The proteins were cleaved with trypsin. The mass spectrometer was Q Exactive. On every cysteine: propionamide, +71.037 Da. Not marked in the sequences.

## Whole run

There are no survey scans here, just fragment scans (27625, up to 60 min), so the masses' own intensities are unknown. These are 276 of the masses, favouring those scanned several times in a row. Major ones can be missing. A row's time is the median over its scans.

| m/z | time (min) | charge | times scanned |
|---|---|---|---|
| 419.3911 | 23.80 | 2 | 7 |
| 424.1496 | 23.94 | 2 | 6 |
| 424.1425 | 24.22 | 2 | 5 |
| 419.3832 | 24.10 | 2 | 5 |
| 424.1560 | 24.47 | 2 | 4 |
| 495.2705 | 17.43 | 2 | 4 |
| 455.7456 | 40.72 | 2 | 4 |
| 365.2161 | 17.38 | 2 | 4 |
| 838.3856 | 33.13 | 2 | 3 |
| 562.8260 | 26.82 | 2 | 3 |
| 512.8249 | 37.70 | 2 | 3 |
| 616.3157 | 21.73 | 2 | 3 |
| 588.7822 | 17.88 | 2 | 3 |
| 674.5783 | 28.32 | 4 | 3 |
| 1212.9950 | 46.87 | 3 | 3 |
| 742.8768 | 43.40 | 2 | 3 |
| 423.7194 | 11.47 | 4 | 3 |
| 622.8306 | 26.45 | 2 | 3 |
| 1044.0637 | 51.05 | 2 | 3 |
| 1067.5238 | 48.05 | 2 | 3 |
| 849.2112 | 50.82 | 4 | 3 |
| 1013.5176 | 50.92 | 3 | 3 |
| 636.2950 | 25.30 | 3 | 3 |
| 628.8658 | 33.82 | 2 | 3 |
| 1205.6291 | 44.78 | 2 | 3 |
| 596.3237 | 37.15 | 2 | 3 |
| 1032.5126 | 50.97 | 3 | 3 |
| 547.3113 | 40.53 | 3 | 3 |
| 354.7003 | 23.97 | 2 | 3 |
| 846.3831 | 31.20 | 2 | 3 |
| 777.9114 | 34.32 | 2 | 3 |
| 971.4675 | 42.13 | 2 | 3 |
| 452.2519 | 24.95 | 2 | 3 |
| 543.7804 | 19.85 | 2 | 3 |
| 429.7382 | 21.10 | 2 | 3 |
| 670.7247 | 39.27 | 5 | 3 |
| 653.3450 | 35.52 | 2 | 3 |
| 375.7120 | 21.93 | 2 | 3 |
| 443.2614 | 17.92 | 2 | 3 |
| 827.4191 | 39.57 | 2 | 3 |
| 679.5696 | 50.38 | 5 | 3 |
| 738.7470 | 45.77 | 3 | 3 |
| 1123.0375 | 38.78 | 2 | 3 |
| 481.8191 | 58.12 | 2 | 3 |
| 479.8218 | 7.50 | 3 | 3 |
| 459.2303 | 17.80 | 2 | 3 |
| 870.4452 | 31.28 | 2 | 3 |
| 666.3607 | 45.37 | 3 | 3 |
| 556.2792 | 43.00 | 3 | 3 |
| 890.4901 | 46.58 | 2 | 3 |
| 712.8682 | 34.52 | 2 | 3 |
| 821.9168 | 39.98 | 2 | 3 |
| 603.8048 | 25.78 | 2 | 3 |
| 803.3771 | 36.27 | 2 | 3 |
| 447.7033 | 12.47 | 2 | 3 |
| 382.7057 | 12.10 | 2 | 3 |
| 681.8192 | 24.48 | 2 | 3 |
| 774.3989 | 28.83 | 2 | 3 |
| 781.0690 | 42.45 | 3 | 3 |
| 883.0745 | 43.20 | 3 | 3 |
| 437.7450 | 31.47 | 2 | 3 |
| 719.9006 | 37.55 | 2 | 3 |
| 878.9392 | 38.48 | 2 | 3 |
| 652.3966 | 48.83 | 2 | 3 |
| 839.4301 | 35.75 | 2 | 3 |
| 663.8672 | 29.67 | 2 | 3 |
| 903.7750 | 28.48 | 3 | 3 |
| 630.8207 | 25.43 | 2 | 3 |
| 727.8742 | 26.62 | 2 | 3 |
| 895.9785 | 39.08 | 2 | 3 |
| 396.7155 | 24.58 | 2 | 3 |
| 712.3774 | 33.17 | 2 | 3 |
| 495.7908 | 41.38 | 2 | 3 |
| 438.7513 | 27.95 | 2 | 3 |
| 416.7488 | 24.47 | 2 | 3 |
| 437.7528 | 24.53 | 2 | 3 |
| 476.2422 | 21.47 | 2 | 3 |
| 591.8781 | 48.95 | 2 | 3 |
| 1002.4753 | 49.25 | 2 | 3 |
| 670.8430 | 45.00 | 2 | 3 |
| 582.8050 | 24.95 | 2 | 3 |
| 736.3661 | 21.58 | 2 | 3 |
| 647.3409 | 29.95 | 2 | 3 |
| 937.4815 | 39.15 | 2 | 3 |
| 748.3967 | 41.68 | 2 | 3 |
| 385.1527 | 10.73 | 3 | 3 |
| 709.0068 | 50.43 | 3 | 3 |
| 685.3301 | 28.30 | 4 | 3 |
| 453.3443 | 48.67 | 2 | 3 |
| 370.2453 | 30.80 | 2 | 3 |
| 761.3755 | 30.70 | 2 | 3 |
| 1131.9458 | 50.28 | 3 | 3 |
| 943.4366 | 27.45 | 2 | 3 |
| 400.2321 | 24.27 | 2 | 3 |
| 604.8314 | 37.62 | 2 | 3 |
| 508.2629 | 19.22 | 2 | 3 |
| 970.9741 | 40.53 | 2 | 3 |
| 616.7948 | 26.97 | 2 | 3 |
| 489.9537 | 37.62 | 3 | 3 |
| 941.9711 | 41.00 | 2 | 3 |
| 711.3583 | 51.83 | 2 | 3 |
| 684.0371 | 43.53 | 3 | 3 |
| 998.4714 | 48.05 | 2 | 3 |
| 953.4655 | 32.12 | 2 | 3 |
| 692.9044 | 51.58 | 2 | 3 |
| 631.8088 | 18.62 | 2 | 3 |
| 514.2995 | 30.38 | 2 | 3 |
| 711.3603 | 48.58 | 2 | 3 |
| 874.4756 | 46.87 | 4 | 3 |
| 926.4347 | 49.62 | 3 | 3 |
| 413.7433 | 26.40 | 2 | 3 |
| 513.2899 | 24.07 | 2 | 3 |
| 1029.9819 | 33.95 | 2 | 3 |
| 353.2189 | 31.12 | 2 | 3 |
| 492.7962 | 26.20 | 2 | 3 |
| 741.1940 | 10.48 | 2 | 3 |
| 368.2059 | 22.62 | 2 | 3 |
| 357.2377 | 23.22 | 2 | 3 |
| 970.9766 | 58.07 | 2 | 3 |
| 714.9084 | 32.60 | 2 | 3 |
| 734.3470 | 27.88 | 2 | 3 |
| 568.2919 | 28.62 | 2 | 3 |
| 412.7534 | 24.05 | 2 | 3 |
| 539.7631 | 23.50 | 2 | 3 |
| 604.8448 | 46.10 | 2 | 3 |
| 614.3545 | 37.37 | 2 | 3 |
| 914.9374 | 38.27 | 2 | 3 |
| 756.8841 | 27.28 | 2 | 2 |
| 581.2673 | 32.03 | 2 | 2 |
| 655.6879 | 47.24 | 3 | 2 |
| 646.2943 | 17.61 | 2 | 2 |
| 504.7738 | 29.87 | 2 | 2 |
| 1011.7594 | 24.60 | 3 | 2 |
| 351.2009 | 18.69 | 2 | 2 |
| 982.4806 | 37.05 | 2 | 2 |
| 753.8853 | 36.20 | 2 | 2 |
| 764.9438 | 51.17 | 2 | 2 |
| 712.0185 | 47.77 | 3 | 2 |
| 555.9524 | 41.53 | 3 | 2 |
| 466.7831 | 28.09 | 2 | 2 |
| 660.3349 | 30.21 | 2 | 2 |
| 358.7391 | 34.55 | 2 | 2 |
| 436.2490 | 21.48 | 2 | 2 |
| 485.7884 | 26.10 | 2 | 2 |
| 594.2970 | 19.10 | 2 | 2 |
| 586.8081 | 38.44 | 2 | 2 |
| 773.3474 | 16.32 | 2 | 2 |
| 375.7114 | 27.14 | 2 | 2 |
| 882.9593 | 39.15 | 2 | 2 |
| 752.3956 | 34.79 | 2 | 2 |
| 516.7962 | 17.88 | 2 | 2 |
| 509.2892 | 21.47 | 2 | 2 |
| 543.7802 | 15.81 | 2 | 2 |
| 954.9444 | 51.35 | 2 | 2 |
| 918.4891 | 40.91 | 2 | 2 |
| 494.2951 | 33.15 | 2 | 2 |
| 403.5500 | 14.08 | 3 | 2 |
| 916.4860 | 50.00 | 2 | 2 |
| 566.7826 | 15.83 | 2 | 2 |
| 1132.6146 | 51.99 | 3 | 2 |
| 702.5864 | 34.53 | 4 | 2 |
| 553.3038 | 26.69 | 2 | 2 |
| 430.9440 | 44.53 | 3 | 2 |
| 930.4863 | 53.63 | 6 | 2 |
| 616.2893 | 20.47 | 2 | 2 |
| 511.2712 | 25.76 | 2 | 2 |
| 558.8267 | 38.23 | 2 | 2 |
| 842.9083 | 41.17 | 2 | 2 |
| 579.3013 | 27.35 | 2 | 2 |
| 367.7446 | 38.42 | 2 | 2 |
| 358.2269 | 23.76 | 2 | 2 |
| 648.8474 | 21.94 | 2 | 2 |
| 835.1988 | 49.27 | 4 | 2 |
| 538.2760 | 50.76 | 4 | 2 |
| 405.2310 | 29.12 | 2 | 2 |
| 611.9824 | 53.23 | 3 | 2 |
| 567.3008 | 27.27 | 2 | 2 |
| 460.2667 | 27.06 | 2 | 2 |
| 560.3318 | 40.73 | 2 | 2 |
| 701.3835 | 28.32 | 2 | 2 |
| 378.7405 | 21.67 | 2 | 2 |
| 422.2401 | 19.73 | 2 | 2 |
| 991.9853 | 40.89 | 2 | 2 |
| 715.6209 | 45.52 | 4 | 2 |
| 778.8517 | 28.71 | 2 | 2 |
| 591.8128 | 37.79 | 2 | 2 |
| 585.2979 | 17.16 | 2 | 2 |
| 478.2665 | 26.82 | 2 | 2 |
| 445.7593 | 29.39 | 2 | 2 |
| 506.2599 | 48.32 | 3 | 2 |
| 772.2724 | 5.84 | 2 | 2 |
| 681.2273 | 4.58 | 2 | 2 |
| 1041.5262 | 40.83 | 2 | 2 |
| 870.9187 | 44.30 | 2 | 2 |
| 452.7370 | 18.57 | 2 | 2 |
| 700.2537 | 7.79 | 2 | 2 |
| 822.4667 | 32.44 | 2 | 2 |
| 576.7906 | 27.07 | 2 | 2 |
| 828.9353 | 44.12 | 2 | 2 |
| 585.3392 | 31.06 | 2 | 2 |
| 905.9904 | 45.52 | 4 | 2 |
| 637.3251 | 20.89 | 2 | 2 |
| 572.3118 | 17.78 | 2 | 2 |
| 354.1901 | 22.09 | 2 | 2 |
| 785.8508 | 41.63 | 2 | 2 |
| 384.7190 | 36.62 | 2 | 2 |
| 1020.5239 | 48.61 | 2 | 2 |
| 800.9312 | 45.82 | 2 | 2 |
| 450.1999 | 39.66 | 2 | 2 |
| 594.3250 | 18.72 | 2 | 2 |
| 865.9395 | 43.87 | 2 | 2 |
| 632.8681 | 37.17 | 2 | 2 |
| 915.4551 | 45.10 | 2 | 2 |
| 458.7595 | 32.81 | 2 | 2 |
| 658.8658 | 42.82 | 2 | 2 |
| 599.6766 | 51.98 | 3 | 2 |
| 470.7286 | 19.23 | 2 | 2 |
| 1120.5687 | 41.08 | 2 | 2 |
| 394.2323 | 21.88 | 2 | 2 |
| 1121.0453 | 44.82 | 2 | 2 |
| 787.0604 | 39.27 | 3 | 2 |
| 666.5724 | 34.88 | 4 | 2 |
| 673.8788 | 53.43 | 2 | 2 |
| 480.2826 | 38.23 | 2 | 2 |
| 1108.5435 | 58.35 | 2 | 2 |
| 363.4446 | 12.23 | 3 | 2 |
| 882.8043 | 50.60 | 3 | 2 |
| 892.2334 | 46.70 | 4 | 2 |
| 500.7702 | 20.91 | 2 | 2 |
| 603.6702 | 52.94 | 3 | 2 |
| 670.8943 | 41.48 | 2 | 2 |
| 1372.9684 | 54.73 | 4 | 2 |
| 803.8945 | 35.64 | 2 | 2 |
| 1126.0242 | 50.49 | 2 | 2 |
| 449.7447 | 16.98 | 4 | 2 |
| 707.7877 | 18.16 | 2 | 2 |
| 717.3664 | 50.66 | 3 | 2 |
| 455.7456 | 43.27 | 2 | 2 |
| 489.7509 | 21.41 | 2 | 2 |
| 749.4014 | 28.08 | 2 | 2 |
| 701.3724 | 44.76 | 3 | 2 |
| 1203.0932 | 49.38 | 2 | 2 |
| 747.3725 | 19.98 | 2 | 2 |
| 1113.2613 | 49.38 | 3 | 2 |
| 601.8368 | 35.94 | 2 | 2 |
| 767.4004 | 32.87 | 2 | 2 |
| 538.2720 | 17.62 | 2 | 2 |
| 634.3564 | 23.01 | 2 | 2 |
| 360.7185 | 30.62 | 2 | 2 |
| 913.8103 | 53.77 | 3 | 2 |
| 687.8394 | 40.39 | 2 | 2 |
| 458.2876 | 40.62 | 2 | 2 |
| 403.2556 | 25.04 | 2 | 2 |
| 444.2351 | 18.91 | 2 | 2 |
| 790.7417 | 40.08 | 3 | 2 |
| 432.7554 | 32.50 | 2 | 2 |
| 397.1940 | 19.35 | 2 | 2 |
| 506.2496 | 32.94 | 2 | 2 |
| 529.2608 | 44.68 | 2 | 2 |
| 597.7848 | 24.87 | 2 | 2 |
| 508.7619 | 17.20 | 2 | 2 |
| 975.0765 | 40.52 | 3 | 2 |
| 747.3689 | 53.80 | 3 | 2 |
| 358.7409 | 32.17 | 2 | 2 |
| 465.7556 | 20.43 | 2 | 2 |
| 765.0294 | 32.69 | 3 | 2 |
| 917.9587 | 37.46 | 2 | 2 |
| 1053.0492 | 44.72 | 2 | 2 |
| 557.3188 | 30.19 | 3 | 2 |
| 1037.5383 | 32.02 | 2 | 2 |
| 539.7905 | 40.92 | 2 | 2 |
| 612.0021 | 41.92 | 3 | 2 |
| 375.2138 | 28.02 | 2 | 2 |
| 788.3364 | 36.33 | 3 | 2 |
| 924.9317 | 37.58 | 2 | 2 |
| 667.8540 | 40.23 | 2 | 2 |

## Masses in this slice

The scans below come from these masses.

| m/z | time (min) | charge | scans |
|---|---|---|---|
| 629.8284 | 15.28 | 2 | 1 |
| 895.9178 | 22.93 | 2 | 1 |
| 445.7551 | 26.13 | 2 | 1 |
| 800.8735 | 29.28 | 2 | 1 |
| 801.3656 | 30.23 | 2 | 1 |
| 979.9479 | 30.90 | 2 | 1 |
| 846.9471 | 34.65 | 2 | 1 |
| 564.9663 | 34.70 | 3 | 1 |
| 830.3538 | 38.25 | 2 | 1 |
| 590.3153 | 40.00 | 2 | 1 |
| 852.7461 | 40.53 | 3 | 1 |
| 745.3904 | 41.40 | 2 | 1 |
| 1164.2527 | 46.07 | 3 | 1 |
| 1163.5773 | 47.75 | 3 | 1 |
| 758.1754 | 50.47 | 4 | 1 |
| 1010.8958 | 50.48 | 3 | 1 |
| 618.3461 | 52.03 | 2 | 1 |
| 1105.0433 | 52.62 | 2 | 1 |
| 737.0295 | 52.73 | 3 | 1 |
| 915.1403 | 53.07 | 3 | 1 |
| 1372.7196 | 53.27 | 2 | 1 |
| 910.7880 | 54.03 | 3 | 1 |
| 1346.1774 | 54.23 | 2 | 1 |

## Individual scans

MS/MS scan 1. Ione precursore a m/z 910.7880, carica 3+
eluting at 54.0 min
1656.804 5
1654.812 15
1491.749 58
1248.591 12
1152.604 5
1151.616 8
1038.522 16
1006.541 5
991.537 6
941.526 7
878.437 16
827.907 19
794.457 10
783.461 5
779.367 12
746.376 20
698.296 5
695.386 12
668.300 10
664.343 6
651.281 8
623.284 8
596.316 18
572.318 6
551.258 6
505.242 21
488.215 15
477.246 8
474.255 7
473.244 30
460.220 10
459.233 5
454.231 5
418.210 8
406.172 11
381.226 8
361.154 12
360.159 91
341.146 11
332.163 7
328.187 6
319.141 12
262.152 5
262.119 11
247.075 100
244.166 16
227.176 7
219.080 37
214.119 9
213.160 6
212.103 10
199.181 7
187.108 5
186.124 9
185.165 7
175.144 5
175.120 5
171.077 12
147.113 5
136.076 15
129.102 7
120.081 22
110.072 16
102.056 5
Peak assignments:
- y1, 147.113
- y2, 244.166
- y3, 381.226
- y5, 596.316
- y6, 695.386
- y7, 794.457
- y9, 1038.522
- y10, 1151.616
- y13, 1491.749
- y13^2, 746.376
- y14, 1654.812
- y14^2, 827.907
- b2, 247.075
- b3, 360.159
- b4, 473.244
- b5, 572.318
- y1-H2O, 129.102
- a2, 219.080
- a3, 332.163
- int LV-CO, 185.165
- int NV-CO, 186.124
- int VS, 187.108
- int IL-CO, 199.181
- int PN, 212.103
- int LV, 213.160
- int NV, 214.119
- int IL, 227.176
- int FN, 262.119
- int GFN, 319.141
- int PNE, 341.146
- int SGFN, 406.172
- int GFNV, 418.210
- int PNEI, 454.231
- int PNEIED, 698.296
- imm. E, 102.056
- imm. H, 110.072
- imm. F, 120.081
- imm. Y, 136.076
Proposed peptides:
1) DMILVSGFNVYPNEIEDVVSQHPK, probability 99%

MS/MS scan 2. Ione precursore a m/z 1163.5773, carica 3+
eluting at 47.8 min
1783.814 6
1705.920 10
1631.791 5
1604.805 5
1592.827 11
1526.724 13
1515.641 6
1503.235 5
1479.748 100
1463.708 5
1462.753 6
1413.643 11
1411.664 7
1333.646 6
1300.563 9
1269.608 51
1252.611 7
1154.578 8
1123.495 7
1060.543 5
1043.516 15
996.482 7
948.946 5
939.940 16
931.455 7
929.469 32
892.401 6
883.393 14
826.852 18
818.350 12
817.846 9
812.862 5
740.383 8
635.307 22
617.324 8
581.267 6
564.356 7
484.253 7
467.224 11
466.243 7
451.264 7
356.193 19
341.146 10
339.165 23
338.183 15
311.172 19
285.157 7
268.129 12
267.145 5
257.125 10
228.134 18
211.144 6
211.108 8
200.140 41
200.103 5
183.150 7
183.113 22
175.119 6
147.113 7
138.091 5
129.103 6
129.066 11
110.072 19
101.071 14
Peak assignments:
- y1, 147.113
- y5, 617.324
- y8, 929.469
- y9, 1043.516
- y11, 1269.608
- y11^2, 635.307
- y13, 1479.748
- y13^2, 740.383
- y14, 1592.827
- y15, 1705.920
- y27^2, 1503.235
- b2, 228.134
- b3, 285.157
- b4, 356.193
- b5, 484.253
- b17, 1783.814
- b17^2, 892.401
- b18^2, 948.946
- y1-H2O, 129.103
- b2-NH3, 211.108
- b3-H2O, 267.145
- b3-NH3, 268.129
- b4-H2O, 338.183
- b4-NH3, 339.165
- b5-H2O, 466.243
- b5-NH3, 467.224
- b6-H2O, 581.267
- b15-H2O, 1515.641
- b16-H2O^2, 826.852
- b17-H2O^2, 883.393
- b18-H2O^2, 939.940
- b19-H2O^2, 996.482
- a1, 101.071
- a2, 200.140
- int GA, 129.066
- int IP-CO, 183.150
- int AQ, 200.103
- int IP, 211.144
- int QQ, 257.125
- int PEN, 341.146
- int ISHI, 451.264
- imm. H, 110.072
Proposed peptides:
1) QVGAQN(deam)GSDTEMNISHILIPLPENPSQQQVDK, probability 45%
2) QVGAQNGSDTEMN(deam)ISHILIPLPENPSQQQVDK, probability 20%

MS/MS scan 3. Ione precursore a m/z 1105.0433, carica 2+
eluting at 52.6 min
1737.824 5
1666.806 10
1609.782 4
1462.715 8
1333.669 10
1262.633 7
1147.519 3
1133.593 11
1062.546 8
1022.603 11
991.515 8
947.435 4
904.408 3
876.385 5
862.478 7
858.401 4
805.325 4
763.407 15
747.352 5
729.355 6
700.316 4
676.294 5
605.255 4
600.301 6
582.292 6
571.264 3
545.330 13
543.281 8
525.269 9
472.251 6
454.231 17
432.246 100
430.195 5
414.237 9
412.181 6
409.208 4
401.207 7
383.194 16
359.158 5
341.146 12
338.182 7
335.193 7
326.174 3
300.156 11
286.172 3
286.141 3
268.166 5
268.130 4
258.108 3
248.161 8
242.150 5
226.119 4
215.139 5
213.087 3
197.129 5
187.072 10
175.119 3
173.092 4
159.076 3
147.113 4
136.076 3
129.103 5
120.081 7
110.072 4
Peak assignments:
- y1, 147.113
- y2, 248.161
- y3, 335.193
- y4, 432.246
- y5, 545.330
- y7, 763.407
- y8, 862.478
- y9, 991.515
- y10, 1062.546
- y11, 1133.593
- y12, 1262.633
- y13, 1333.669
- y14, 1462.715
- y15, 1609.782
- y16, 1666.806
- y17, 1737.824
- b2, 187.072
- b3, 300.156
- b4, 401.207
- b6, 543.281
- b7, 600.301
- b12, 1147.519
- y1-H2O, 129.103
- y4-H2O, 414.237
- b4-H2O, 383.194
- b5-H2O, 454.231
- b6-H2O, 525.269
- b7-H2O, 582.292
- b8-H2O, 729.355
- b9-H2O, 858.401
- a2, 159.076
- int TA, 173.092
- int LT-H2O, 197.129
- int LT, 215.139
- int PST-H2O, 268.130
- int PST, 286.141
- imm. F, 120.081
Proposed peptides:
1) DALTAAGFEAEAAEVSMIPSTK, probability 99%

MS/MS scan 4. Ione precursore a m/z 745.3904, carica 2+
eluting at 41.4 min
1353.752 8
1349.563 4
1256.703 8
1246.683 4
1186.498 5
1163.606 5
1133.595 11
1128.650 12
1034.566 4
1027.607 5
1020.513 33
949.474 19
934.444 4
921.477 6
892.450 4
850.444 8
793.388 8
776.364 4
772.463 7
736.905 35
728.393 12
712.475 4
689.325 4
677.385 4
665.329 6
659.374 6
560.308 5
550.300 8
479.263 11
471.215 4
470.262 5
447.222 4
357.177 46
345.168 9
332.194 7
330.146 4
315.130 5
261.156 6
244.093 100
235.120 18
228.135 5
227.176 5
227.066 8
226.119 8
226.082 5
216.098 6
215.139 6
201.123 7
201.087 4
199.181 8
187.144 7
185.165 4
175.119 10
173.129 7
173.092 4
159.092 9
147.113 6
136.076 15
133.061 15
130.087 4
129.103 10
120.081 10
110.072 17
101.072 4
Peak assignments:
- y1, 147.113
- y2, 261.156
- y3, 332.194
- y4, 479.263
- y5, 550.300
- y6, 665.329
- y7, 793.388
- y8, 892.450
- y9, 949.474
- y10, 1020.513
- y11, 1133.595
- y12, 1246.683
- b2, 244.093
- b3, 357.177
- b4, 470.262
- y1-H2O, 129.103
- y1-NH3, 130.087
- y7-NH3, 776.364
- b2-H2O, 226.082
- b2-NH3, 227.066
- a2, 216.098
- int LI-CO, 199.181
- int LI, 227.176
- int VQ, 228.135
- int QDA, 315.130
- imm. Q, 101.072
- imm. F, 120.081
Proposed peptides:
1) DQLIAGVQDAFANK, probability 99%
Another precursor seems to contribute: AEYTPHVDTGDYIIVLNADK, 3+, precursor 745.37. Ions: b2 201.087, y4 447.222, y5 560.308, y6 659.374, y7 772.463, b11 1186.498, b12 1349.563

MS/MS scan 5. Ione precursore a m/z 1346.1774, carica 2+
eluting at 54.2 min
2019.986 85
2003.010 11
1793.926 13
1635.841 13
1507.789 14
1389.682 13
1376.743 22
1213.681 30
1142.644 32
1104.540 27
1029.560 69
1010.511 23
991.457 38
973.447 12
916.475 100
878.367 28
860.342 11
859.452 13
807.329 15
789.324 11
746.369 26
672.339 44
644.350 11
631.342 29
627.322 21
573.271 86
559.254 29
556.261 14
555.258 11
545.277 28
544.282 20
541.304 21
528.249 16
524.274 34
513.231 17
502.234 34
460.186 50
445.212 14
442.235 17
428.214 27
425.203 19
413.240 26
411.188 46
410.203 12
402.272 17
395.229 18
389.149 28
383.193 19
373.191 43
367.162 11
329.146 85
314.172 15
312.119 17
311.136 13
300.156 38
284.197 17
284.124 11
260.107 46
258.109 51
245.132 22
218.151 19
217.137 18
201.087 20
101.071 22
Peak assignments:
- y2, 218.151
- y4, 402.272
- y6, 631.342
- y7, 746.369
- y8, 859.452
- y9, 916.475
- y10, 1029.560
- y11, 1142.644
- y12, 1213.681
- y13, 1376.743
- y14, 1507.789
- y16, 1635.841
- y18, 1793.926
- y20^2, 1010.511
- b2, 245.132
- b3, 373.191
- b4, 502.234
- b5, 573.271
- b6, 672.339
- b5-H2O, 555.258
- a2, 217.137
- a5, 545.277
- int EA, 201.087
- int QE, 258.109
- int MQ, 260.107
- int PEG, 284.124
- int IIG, 284.197
- int EAV, 300.156
- int QEA-H2O, 311.136
- int QEA, 329.146
- int VPEG, 383.193
- int MQE, 389.149
- int QEAV, 428.214
- int MQEA, 460.186
- int PEGTGA, 513.231
- imm. Q, 101.071
Proposed peptides:
1) LMQEAVPEGTGAMYAIIGLDNDAIAK, probability 99%

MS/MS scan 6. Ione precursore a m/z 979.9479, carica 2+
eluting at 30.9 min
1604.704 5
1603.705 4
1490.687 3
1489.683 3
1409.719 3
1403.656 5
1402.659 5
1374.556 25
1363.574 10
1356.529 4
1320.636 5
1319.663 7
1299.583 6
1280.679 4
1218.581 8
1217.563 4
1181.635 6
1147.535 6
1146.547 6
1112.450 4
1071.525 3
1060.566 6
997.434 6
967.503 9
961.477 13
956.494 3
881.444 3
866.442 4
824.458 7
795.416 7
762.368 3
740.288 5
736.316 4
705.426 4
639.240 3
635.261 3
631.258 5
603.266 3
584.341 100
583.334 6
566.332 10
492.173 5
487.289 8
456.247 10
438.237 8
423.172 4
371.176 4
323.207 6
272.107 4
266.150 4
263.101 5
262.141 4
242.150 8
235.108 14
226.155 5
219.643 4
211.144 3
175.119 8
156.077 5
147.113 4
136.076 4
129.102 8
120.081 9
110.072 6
Peak assignments: nothing assigned
Proposed peptides: no confident match

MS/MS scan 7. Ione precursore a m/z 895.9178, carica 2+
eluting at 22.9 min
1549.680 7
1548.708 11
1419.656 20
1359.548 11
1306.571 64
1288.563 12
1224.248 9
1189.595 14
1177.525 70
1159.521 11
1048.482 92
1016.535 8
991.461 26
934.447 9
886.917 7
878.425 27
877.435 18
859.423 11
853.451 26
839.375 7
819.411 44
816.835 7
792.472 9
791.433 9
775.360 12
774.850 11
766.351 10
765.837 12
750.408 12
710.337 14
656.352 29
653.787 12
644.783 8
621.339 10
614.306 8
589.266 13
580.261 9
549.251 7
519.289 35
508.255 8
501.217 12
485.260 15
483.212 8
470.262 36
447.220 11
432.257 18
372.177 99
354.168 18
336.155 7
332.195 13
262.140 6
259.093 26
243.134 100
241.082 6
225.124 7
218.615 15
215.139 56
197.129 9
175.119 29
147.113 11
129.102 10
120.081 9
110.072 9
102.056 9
Peak assignments:
- y1, 175.119
- y4, 432.257
- y5, 519.289
- y6, 656.352
- y7, 819.411
- y8, 934.447
- y9, 991.461
- y10, 1048.482
- y11, 1177.525
- y11^2, 589.266
- y12, 1306.571
- y12^2, 653.787
- y13, 1419.656
- y13^2, 710.337
- y14, 1548.708
- y14^2, 774.850
- y15^2, 839.375
- b2, 243.134
- b3, 372.177
- b4, 485.260
- b5, 614.306
- y11-H2O, 1159.521
- y11-H2O^2, 580.261
- y12-H2O, 1288.563
- y12-H2O^2, 644.783
- b2-H2O, 225.124
- b3-H2O, 354.168
- a2, 215.139
- prec-H2O^2, 886.917
- int EE-H2O, 241.082
- int EE, 259.093
- int EELE, 501.217
- imm. E, 102.056
- imm. H, 110.072
Proposed peptides:
1) LEELEEGGDYHSGTVR, probability 99%

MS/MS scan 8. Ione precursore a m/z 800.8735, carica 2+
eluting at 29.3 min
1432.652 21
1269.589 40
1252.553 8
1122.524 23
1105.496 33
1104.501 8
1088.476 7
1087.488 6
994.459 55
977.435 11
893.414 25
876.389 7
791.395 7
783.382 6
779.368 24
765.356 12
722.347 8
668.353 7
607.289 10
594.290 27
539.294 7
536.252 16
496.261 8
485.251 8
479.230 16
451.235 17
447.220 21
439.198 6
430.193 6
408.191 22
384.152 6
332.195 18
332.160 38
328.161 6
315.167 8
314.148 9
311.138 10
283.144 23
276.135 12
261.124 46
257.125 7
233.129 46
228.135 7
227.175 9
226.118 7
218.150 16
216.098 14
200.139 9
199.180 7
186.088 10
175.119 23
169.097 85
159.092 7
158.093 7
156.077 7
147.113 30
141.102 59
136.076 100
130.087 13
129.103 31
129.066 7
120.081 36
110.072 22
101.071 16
Peak assignments:
- y1, 147.113
- y2, 218.150
- y3, 332.195
- y4, 447.220
- y5, 594.290
- y6, 722.347
- y7, 779.368
- y8, 893.414
- y9, 994.459
- y10, 1122.524
- y11, 1269.589
- y12, 1432.652
- y13^2, 765.356
- b2, 169.097
- b3, 332.160
- b4, 479.230
- b5, 607.289
- y1-H2O, 129.103
- y1-NH3, 130.087
- y2-H2O, 200.139
- y3-NH3, 315.167
- y4-NH3, 430.193
- y8-NH3, 876.389
- y9-NH3, 977.435
- y10-H2O, 1104.501
- y10-NH3, 1105.496
- y11-NH3, 1252.553
- b3-H2O, 314.148
- a2, 141.102
- a4, 451.235
- int GQ-CO, 158.093
- int GQ, 186.088
- int TN, 216.098
- int PY-CO, 233.129
- int PY, 261.124
- int FQ, 276.135
- int YF-CO, 283.144
- int YF, 311.138
- int PYF, 408.191
- int YFQ, 439.198
- int PYFQ, 536.252
- imm. Q, 101.071
- imm. F, 120.081
- imm. Y, 136.076
Proposed peptides:
1) APYFQTNGQFDNAK, probability 99%

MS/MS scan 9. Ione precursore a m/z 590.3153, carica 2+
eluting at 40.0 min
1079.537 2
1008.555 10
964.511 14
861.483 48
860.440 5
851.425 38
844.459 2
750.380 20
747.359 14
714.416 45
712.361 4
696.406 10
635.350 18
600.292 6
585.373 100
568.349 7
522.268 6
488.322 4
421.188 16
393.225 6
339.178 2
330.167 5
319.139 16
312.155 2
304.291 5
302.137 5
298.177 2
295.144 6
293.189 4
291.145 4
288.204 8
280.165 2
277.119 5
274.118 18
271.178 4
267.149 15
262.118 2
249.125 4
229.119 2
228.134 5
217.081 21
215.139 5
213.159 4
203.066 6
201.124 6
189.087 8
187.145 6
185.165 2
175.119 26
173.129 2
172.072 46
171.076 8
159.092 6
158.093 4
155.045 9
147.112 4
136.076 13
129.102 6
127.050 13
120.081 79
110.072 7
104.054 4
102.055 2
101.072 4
Peak assignments:
- y1, 175.119
- y2, 288.204
- y4, 488.322
- y5, 585.373
- y5^2, 293.189
- y6, 714.416
- y7, 861.483
- y8, 1008.555
- b2, 172.072
- b3, 319.139
- y1-NH3, 158.093
- y2-NH3, 271.178
- y5-NH3, 568.349
- y6-H2O, 696.406
- y7-NH3, 844.459
- b2-NH3, 155.045
- a3, 291.145
- int TV-CO, 173.129
- int VL-CO, 185.165
- int TV, 201.124
- int VL, 213.159
- int FE-CO, 249.125
- int NF, 262.118
- int FF-CO, 267.149
- int FE, 277.119
- int PTV-H2O, 280.165
- int FF, 295.144
- int PTV, 298.177
- imm. E, 102.055
- imm. F, 120.081
Proposed peptides:
1) GNFFEPTVLR, probability 99%
Another precursor seems to contribute: TDITDLEAFR, 2+, precursor 590.80. Ions: b2 217.081, b3 330.167, y3 393.225, y4 522.268, y5 635.350, y6 750.380, y7 851.425, y8 964.511, y9 1079.537

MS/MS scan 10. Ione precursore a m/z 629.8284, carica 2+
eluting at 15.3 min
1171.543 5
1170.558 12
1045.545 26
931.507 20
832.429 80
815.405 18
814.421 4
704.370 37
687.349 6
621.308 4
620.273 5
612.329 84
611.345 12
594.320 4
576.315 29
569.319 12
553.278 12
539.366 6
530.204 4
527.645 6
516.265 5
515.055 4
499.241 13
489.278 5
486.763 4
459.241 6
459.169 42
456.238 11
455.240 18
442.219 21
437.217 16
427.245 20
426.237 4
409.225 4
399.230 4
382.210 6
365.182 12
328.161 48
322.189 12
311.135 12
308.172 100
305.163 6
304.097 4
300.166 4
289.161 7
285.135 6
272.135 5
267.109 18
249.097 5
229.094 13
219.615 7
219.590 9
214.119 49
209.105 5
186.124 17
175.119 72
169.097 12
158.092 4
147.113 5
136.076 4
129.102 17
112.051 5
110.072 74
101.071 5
Peak assignments:
- y1, 175.119
- y2, 289.161
- y4, 489.278
- y5, 576.315
- y6, 704.370
- y7, 832.429
- y8, 931.507
- y9, 1045.545
- b2, 214.119
- b3, 328.161
- y1-NH3, 158.092
- y2-NH3, 272.135
- y6-NH3, 687.349
- y7-H2O, 814.421
- y7-NH3, 815.405
- b3-NH3, 311.135
- b4-H2O, 409.225
- a2, 186.124
- a3, 300.166
- prec-NH3^2, 621.308
- int NN, 229.094
- imm. Q, 101.071
Proposed peptides:
1) VNNVQQSTVNR, probability 99%

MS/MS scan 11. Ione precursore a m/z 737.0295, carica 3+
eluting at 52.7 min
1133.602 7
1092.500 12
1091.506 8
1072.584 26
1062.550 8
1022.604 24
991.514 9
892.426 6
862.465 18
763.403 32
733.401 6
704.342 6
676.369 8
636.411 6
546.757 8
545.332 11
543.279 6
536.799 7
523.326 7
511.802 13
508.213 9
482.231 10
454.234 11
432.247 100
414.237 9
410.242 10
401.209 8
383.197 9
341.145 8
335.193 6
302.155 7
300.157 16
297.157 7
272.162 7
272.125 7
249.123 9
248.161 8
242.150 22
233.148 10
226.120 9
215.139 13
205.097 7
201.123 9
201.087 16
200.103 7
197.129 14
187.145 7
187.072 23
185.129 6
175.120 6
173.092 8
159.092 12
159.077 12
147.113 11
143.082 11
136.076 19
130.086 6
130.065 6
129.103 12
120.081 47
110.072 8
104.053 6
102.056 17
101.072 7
Same neutral mass as scan 3, at another charge and at about the same time. Shared peaks include that scan's y2, y3, y4, y5, y7, y8, y9 and y10.
Peak assignments:
- y1, 147.113
- y2, 248.161
- y3, 335.193
- y4, 432.247
- y5, 545.332
- y6, 676.369
- y7, 763.403
- y8, 862.465
- y9, 991.514
- y10, 1062.550
- b2, 187.072
- b3, 300.157
- b4, 401.209
- b6, 543.279
- y1-H2O, 129.103
- y1-NH3, 130.086
- y3-H2O^2, 159.092
- y4-H2O, 414.237
- b4-H2O, 383.197
- b5-H2O, 454.234
- a2, 159.077
- a3, 272.162
- int AA, 143.082
- int TA, 173.092
- int AL, 185.129
- int LT-CO, 187.145
- int LT-H2O, 197.129
- int AAG, 200.103
- int EA, 201.087
- int GF, 205.097
- int LT, 215.139
- int AEA, 272.125
- imm. E, 102.056
- imm. M, 104.053
- imm. F, 120.081
Proposed peptides:
1) DALTAAGFEAEAAEVSMIPSTK, probability 99%

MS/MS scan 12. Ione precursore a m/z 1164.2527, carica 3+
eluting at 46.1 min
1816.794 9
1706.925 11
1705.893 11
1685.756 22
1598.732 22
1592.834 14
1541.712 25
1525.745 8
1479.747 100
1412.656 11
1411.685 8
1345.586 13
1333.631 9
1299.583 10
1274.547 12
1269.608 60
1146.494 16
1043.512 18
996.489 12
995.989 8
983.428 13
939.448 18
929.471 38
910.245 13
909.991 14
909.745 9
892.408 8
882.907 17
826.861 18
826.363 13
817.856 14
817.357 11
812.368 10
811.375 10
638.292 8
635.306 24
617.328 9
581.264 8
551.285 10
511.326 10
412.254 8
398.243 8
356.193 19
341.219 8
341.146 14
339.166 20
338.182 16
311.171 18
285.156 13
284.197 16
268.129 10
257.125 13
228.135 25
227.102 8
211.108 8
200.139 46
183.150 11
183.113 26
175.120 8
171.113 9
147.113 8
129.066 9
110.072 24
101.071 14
Peak assignments:
- y1, 147.113
- y5, 617.328
- y8, 929.471
- y9, 1043.512
- y11, 1269.608
- y11^2, 635.306
- y13, 1479.747
- y14, 1592.834
- b2, 228.135
- b3, 285.156
- b4, 356.193
- b2-NH3, 211.108
- b3-NH3, 268.129
- b4-H2O, 338.182
- b4-NH3, 339.166
- b6-NH3, 581.264
- b7-NH3, 638.292
- b16-H2O^2, 826.363
- b16-NH3^2, 826.861
- b17-H2O^2, 882.907
- b18-H2O^2, 939.448
- b19-H2O^2, 995.989
- a1, 101.071
- a2, 200.139
- int GA, 129.066
- int PE, 227.102
- int QQ, 257.125
- int PEN, 341.146
- int PLPEN, 551.285
- imm. H, 110.072
- b19-H2O^2 iso1, 996.489
Proposed peptides:
1) QVGAQNGSDTEMNISHILIPLPENPSQQQVDK with an M+3 precursor, probability 65%
2) QVGAQN(deam)GSDTEMNISHILIPLPENPSQQQVDK with an M+2 precursor, probability 15%
3) QVGAQNGSDTEMN(deam)ISHILIPLPENPSQQQVDK with an M+2 precursor, probability 5%

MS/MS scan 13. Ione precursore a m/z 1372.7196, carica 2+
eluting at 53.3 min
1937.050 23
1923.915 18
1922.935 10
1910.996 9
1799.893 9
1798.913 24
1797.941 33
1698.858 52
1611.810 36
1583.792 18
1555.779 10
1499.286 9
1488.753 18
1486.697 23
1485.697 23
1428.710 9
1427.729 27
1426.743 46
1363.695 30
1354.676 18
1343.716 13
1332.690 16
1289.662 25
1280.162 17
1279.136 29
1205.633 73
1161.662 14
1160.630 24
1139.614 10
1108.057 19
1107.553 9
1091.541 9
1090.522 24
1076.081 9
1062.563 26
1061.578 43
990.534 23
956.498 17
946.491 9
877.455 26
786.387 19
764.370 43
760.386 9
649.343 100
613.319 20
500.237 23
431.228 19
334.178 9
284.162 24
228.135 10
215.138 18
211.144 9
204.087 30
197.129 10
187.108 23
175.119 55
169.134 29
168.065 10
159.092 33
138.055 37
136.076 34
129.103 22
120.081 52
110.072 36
Peak assignments:
- y1, 175.119
- y5, 649.343
- y6, 764.370
- y7, 877.455
- y8, 990.534
- y9, 1061.578
- y10, 1160.630
- y12, 1426.743
- y14, 1611.810
- y15, 1698.858
- y16, 1797.941
- y17, 1910.996
- y20^2, 1107.553
- y22^2, 1205.633
- y23^2, 1279.136
- b2, 187.108
- b3, 334.178
- b4, 431.228
- b9, 946.491
- b15, 1583.792
- a15, 1555.779
- prec-NH3^2, 1363.695
- int PV-CO, 169.134
- int PV, 197.129
- int PVS, 284.162
- int PVSSE, 500.237
- int PVSSEI, 613.319
- imm. H, 110.072
- imm. F, 120.081
- y20^2 iso1, 1108.057
Proposed peptides:
1) SVFPVSSEIVSGQHEVALIDAQFQR with an M+1 precursor, probability 90%

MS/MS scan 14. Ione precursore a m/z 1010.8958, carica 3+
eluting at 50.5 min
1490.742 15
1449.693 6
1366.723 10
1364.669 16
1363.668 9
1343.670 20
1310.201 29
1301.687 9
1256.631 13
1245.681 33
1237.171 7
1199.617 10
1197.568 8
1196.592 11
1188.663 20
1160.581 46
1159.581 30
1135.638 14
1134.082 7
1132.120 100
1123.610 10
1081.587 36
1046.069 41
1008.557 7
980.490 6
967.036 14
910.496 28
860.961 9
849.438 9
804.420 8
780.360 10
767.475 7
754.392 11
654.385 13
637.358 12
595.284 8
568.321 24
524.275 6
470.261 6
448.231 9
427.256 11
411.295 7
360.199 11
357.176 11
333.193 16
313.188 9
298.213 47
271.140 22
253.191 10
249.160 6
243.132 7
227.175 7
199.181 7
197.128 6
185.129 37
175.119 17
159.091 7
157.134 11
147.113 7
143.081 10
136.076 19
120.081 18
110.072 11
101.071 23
Peak assignments:
- y1, 175.119
- y3, 360.199
- y7, 754.392
- y8, 910.496
- y10, 1135.638
- y10^2, 568.321
- y15^2, 804.420
- y16^2, 860.961
- y18^2, 967.036
- y20^2, 1046.069
- y21^2, 1081.587
- y22^2, 1132.120
- y23^2, 1188.663
- y24^2, 1245.681
- y25^2, 1310.201
- y26^2, 1366.723
- b2, 185.129
- b3, 298.213
- b4, 411.295
- b6, 654.385
- b7, 767.475
- y22-NH3^2, 1123.610
- y24-NH3^2, 1237.171
- y25-NH3^2, 1301.687
- b6-NH3, 637.358
- a2, 157.134
- int AA, 143.081
- int LL-CO, 199.181
- int LL, 227.175
- int LEN, 357.176
- int ALLE, 427.256
- int LLEN, 470.261
- imm. Q, 101.071
Proposed peptides:
1) LALLENITAASIVITGAQDKPRPPAEGQR with an M+1 precursor, probability 99%

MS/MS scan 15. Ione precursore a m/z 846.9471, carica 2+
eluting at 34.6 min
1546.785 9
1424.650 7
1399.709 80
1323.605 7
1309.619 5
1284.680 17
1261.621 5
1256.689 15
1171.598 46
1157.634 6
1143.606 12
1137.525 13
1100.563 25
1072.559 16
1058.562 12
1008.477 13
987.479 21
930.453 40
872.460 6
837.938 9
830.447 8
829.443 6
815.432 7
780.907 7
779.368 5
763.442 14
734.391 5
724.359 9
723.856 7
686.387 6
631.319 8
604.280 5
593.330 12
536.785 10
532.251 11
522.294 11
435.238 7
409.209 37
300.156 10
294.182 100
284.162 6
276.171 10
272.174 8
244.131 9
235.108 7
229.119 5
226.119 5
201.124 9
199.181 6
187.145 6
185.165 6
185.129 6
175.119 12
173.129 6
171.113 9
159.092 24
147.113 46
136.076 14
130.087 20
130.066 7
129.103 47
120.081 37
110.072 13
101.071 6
Peak assignments:
- y1, 147.113
- y2, 294.182
- y3, 409.209
- y4, 522.294
- y5, 593.330
- y7, 763.442
- b2, 201.124
- b6, 686.387
- b7, 815.432
- b8, 930.453
- b9, 987.479
- b10, 1100.563
- b11, 1171.598
- b12, 1284.680
- b13, 1399.709
- b14, 1546.785
- y1-H2O, 129.103
- y1-NH3, 130.087
- y2-H2O, 276.171
- b3-H2O, 284.162
- a2, 173.129
- a10, 1072.559
- a11, 1143.606
- a12, 1256.689
- prec-H2O^2, 837.938
- int GL, 171.113
- int LA, 185.129
- int ID, 229.119
- int AID, 300.156
- imm. F, 120.081
Proposed peptides:
1) VTTIRDEDGLAIDFK, probability 99%

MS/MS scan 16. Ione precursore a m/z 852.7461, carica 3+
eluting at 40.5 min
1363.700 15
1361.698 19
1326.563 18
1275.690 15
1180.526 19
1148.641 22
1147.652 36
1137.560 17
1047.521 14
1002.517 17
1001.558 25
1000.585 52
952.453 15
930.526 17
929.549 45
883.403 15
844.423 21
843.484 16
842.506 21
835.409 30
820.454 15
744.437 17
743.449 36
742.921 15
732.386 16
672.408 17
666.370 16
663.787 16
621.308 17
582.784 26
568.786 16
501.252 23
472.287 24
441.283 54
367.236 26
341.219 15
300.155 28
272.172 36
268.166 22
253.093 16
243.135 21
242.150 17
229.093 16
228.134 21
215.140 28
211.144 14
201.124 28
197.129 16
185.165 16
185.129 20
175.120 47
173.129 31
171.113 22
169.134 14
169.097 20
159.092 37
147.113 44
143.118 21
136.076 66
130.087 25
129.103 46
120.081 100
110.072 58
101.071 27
Peak assignments:
- y1, 147.113
- y10, 1180.526
- b2, 243.135
- b3, 300.155
- b9^2, 501.252
- b10^2, 582.784
- y1-H2O, 129.103
- y1-NH3, 130.087
- b17-H2O^2, 952.453
- a2, 215.140
- imm. H, 110.072
- imm. Y, 136.076
- imm. W, 159.092
Proposed peptides:
1) LEGAWHGLHYLVNNSETDEMLK, probability 90%

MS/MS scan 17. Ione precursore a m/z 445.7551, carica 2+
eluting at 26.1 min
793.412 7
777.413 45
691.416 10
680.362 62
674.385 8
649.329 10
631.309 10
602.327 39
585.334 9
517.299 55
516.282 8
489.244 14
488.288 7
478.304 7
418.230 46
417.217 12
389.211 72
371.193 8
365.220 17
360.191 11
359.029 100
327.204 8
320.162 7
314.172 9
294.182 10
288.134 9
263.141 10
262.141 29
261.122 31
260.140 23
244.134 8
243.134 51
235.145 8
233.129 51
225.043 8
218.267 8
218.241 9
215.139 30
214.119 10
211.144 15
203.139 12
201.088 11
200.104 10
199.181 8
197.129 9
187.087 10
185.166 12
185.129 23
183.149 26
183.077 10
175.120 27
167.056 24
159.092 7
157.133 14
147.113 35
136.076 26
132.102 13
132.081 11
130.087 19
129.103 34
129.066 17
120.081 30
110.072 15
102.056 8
Peak assignments:
- y1, 147.113
- y2, 262.141
- y4, 418.230
- y5, 517.299
- y6, 680.362
- y7, 777.413
- y7^2, 389.211
- b2, 211.144
- y1-H2O, 129.103
- y1-NH3, 130.087
- a2, 183.149
- int YVG, 320.162
- int PYV, 360.191
- int VGVD, 371.193
- int PYVGV, 516.282
- int PYVGVD, 631.309
- imm. Y, 136.076
Proposed peptides:
1) IPYVGVDK, probability 99%

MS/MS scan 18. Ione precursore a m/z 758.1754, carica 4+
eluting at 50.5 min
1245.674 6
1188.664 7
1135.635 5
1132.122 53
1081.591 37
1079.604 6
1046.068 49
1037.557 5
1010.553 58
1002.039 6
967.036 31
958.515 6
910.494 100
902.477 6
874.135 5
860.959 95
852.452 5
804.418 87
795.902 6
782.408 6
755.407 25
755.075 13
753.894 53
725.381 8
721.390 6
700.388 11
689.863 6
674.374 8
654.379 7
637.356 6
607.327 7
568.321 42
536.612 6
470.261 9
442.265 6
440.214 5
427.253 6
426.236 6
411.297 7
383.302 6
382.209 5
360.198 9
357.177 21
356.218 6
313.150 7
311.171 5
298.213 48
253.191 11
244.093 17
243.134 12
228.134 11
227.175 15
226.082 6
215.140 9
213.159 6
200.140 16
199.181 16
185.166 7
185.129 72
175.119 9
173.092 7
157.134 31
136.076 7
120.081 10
Peak assignments:
- y1, 175.119
- y3, 360.198
- y8, 910.494
- y10, 1135.635
- y10^2, 568.321
- y12^2, 689.863
- y13^2, 725.381
- y14^2, 753.894
- y15^2, 804.418
- y15^3, 536.612
- y16^2, 860.959
- y17^3, 607.327
- y18^2, 967.036
- y19^2, 1010.553
- y20^2, 1046.068
- y21^2, 1081.591
- y21^3, 721.390
- y22^2, 1132.122
- y22^3, 755.075
- y23^2, 1188.664
- y24^2, 1245.674
- b2, 185.129
- b3, 298.213
- b4, 411.297
- b6, 654.379
- y15-NH3^2, 795.902
- y16-NH3^2, 852.452
- y18-NH3^2, 958.515
- y19-NH3^2, 1002.039
- y20-NH3^2, 1037.557
- b6-NH3, 637.356
- b11-H2O, 1079.604
- a2, 157.134
- a4, 383.302
- int TA, 173.092
- int IV-CO, 185.166
- int LL-CO, 199.181
- int NI-CO, 200.140
- int IV, 213.159
- int IT, 215.140
- int EN-H2O, 226.082
- int LL, 227.175
- int NI, 228.134
- int LE, 243.134
- int EN, 244.093
- int LLE, 356.218
- int LEN, 357.177
- int ALLE, 427.253
- int LLEN, 470.261
- y22^3 iso1, 755.407
Proposed peptides:
1) LALLENITAASIVITGAQDKPRPPAEGQR, probability 99%

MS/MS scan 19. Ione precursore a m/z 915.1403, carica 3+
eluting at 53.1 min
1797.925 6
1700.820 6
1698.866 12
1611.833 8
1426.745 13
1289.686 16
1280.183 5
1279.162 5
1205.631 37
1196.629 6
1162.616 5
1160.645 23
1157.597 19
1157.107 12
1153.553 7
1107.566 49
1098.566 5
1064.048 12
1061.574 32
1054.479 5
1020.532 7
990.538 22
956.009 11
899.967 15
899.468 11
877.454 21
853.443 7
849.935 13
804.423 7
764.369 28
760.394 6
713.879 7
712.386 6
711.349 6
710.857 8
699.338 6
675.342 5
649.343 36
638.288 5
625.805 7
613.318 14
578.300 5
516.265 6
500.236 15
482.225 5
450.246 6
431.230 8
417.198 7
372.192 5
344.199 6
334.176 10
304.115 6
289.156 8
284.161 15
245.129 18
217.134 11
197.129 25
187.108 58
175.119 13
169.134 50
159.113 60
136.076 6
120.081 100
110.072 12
Peak assignments:
- y1, 175.119
- y3, 450.246
- y4, 578.300
- y5, 649.343
- y6, 764.369
- y7, 877.454
- y8, 990.538
- y9, 1061.574
- y10, 1160.645
- y11, 1289.686
- y12, 1426.745
- y12^2, 713.879
- y14, 1611.833
- y15, 1698.866
- y15^2, 849.935
- y16, 1797.925
- y16^2, 899.468
- y17^2, 956.009
- y18^2, 1020.532
- y19^2, 1064.048
- y20^2, 1107.566
- y21^2, 1157.107
- y22^2, 1205.631
- y23^2, 1279.162
- b2, 187.108
- b3, 334.176
- b4, 431.230
- y20-H2O^2, 1098.566
- y22-H2O^2, 1196.629
- a2, 159.113
- int PV-CO, 169.134
- int PV, 197.129
- int FP-CO, 217.134
- int FP, 245.129
- int PVS, 284.161
- int SSE, 304.115
- int VFP, 344.199
- int SSEI, 417.198
- int PVSSE, 500.236
- int PVSSEI, 613.318
- imm. H, 110.072
- imm. F, 120.081
- y16^2 iso1, 899.967
Proposed peptides:
1) SVFPVSSEIVSGQHEVALIDAQFQR, probability 99%

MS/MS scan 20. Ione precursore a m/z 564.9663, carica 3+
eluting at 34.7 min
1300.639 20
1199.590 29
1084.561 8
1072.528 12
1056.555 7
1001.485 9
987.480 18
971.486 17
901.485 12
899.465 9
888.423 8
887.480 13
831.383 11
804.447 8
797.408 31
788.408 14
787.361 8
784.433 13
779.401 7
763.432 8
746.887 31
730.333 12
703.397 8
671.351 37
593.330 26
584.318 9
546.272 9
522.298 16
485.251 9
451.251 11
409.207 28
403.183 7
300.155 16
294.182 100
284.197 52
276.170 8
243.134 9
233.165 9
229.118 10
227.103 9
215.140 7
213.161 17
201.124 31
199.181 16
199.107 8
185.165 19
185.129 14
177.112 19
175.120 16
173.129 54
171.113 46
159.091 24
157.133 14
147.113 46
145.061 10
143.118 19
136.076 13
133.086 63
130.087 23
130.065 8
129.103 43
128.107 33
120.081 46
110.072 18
Same neutral mass as scan 15, at another charge and at about the same time. The peaks in common include scan 15's b2, b9, y1, y2, y3, y4, y5 and y7.
Peak assignments:
- y1, 147.113
- y2, 294.182
- y3, 409.207
- y4, 522.298
- y5, 593.330
- y7, 763.432
- y13^2, 746.887
- y14^2, 797.408
- b2, 201.124
- b9, 987.480
- y1-H2O, 129.103
- y1-NH3, 130.087
- y2-H2O, 276.170
- y14-H2O^2, 788.408
- a2, 173.129
- int AID, 300.155
- imm. F, 120.081
Proposed peptides:
1) VTTIRDEDGLAIDFK, probability 99%
Another precursor seems to contribute: SGSDLSVFYR, 2+, precursor 565.78. Ions: b2 145.061, y1 175.120, y3 485.251, y4 584.318, y5 671.351, y6 784.433, y7 899.465

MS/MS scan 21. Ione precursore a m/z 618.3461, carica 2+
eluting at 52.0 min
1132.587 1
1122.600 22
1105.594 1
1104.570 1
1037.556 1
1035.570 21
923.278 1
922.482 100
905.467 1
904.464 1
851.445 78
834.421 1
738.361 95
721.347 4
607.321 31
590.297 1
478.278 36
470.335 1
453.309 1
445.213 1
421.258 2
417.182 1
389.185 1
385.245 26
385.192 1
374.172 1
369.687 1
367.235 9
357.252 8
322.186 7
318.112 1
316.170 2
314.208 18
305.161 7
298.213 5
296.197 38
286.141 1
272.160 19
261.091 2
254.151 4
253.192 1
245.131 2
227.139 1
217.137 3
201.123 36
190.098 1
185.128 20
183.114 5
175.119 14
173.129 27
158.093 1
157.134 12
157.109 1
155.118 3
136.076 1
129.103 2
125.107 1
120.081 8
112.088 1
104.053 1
Peak assignments:
- y1, 175.119
- y2, 322.186
- y3, 421.258
- y4, 478.278
- y5, 607.321
- y6, 738.361
- y6^2, 369.687
- y7, 851.445
- y8, 922.482
- y9, 1035.570
- y10, 1122.600
- b2, 201.123
- b3, 314.208
- b4, 385.245
- y1-H2O, 157.109
- y1-NH3, 158.093
- y2-NH3, 305.161
- y5-NH3, 590.297
- y7-NH3, 834.421
- y8-H2O, 904.464
- b2-H2O, 183.114
- b3-H2O, 296.197
- b4-H2O, 367.235
- a2, 173.129
- a4, 357.252
- int IA-CO, 157.134
- int IA, 185.128
- int IM-CO, 217.137
- int IM, 245.131
- int SIA-H2O, 254.151
- int ME, 261.091
- int SIA, 272.160
- int EGV, 286.141
- int IAI, 298.213
- int AIM, 316.170
- int MEG, 318.112
- int IME, 374.172
- int MEGV, 417.182
- int AIME, 445.213
- imm. M, 104.053
- imm. R-NH3, 112.088
- imm. F, 120.081
- y8-H2O iso1, 905.467
Proposed peptides:
1) LSIAIMEGVFR, probability 99%

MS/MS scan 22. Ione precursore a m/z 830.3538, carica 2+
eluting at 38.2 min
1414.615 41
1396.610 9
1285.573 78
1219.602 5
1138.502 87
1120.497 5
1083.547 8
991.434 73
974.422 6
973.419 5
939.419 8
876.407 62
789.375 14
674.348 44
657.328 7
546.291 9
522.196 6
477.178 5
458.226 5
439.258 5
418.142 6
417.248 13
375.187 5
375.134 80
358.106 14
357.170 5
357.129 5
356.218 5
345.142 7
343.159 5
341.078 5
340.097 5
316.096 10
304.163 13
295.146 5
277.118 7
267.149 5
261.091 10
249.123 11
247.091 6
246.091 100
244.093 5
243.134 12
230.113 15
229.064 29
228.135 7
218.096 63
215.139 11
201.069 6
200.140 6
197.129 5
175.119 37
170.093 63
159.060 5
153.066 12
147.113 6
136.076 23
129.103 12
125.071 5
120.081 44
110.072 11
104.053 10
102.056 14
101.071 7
Peak assignments:
- y1, 175.119
- y2, 304.163
- y3, 417.248
- y4, 546.291
- y5, 674.348
- y6, 789.375
- y7, 876.407
- y8, 991.434
- y9, 1138.502
- y10, 1285.573
- y11, 1414.615
- b2, 246.091
- b3, 375.134
- y8-H2O, 973.419
- y9-H2O, 1120.497
- y11-H2O, 1396.610
- b2-NH3, 229.064
- b3-NH3, 358.106
- a2, 218.096
- int EI-CO, 215.139
- int EI, 243.134
- int DQ, 244.093
- int EF-CO, 249.123
- int ME, 261.091
- int FF-CO, 267.149
- int EF, 277.118
- int FF, 295.146
- imm. Q, 101.071
- imm. E, 102.056
- imm. M, 104.053
- imm. F, 120.081
Proposed peptides:
1) NMEFFDSDQEIER, probability 99%

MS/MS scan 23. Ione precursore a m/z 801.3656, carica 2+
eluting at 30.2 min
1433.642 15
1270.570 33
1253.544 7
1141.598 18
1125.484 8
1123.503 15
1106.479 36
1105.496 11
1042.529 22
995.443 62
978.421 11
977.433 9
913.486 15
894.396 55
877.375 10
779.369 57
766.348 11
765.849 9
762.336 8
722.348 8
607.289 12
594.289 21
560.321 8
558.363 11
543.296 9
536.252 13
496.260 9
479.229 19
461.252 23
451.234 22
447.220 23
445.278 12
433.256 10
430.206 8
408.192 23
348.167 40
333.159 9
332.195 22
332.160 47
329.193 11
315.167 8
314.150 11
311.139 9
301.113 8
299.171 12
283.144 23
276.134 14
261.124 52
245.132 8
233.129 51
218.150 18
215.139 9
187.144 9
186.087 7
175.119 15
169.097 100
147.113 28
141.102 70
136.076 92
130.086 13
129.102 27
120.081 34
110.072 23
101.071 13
Relative to scan 8, this peptide measures about 0.98 Da heavier. Recurring here: that scan's b5, y1, y2, y3, y4, y5, y6 and y7. Moved by the same mass: that scan's y8 to 894.396, y9 to 995.443, y10 to 1123.503, y11 to 1270.570, y12 to 1433.642.
Peak assignments:
- y1, 147.113
- y2, 218.150
- y3, 332.195
- y4, 447.220
- y5, 594.289
- y6, 722.348
- y7, 779.369
- y8, 894.396
- y9, 995.443
- y10, 1123.503
- y11, 1270.570
- y12, 1433.642
- y13^2, 765.849
- b2, 169.097
- b3, 332.160
- b4, 479.229
- b5, 607.289
- y1-H2O, 129.102
- y1-NH3, 130.086
- y3-NH3, 315.167
- y7-NH3, 762.336
- y8-NH3, 877.375
- y9-H2O, 977.433
- y9-NH3, 978.421
- y10-H2O, 1105.496
- y10-NH3, 1106.479
- y11-NH3, 1253.544
- b3-H2O, 314.150
- a2, 141.102
- a4, 451.234
- int GQ, 186.087
- int PY-CO, 233.129
- int PY, 261.124
- int FQ, 276.134
- int YF-CO, 283.144
- int N(deam)GQ, 301.113
- int YF, 311.139
- int GQF, 333.159
- int PYF, 408.192
- int PYFQ, 536.252
- imm. Q, 101.071
- imm. F, 120.081
- imm. Y, 136.076
- y13^2 iso1, 766.348
Proposed peptides:
1) APYFQTN(deam)GQFDNAK, probability 99%

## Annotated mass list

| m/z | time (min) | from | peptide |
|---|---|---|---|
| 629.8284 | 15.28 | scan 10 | VNNVQQSTVNR |
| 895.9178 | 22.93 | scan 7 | LEELEEGGDYHSGTVR |
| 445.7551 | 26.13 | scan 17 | IPYVGVDK |
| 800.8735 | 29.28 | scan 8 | APYFQTNGQFDNAK |
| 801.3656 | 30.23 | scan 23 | APYFQTN(deam)GQFDNAK |
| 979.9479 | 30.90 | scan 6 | no label |
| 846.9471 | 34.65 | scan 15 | VTTIRDEDGLAIDFK |
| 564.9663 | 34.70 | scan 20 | VTTIRDEDGLAIDFK |
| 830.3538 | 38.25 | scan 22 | NMEFFDSDQEIER |
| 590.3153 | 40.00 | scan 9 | GNFFEPTVLR |
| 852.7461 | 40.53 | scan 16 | LEGAWHGLHYLVNNSETDEMLK |
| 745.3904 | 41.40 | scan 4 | DQLIAGVQDAFANK |
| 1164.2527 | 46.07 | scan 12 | QVGAQNGSDTEMNISHILIPLPENPSQQQVDK with an M+3 precursor (uncertain) |
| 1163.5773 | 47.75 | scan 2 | QVGAQN(deam)GSDTEMNISHILIPLPENPSQQQVDK (only a guess) |
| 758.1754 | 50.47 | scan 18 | LALLENITAASIVITGAQDKPRPPAEGQR |
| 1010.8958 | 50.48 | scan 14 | LALLENITAASIVITGAQDKPRPPAEGQR with an M+1 precursor |
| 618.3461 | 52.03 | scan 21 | LSIAIMEGVFR |
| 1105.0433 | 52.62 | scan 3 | DALTAAGFEAEAAEVSMIPSTK |
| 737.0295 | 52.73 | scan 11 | DALTAAGFEAEAAEVSMIPSTK |
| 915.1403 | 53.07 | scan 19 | SVFPVSSEIVSGQHEVALIDAQFQR |
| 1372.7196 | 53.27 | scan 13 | SVFPVSSEIVSGQHEVALIDAQFQR with an M+1 precursor |
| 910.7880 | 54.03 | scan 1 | DMILVSGFNVYPNEIEDVVSQHPK |
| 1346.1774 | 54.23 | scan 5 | LMQEAVPEGTGAMYAIIGLDNDAIAK |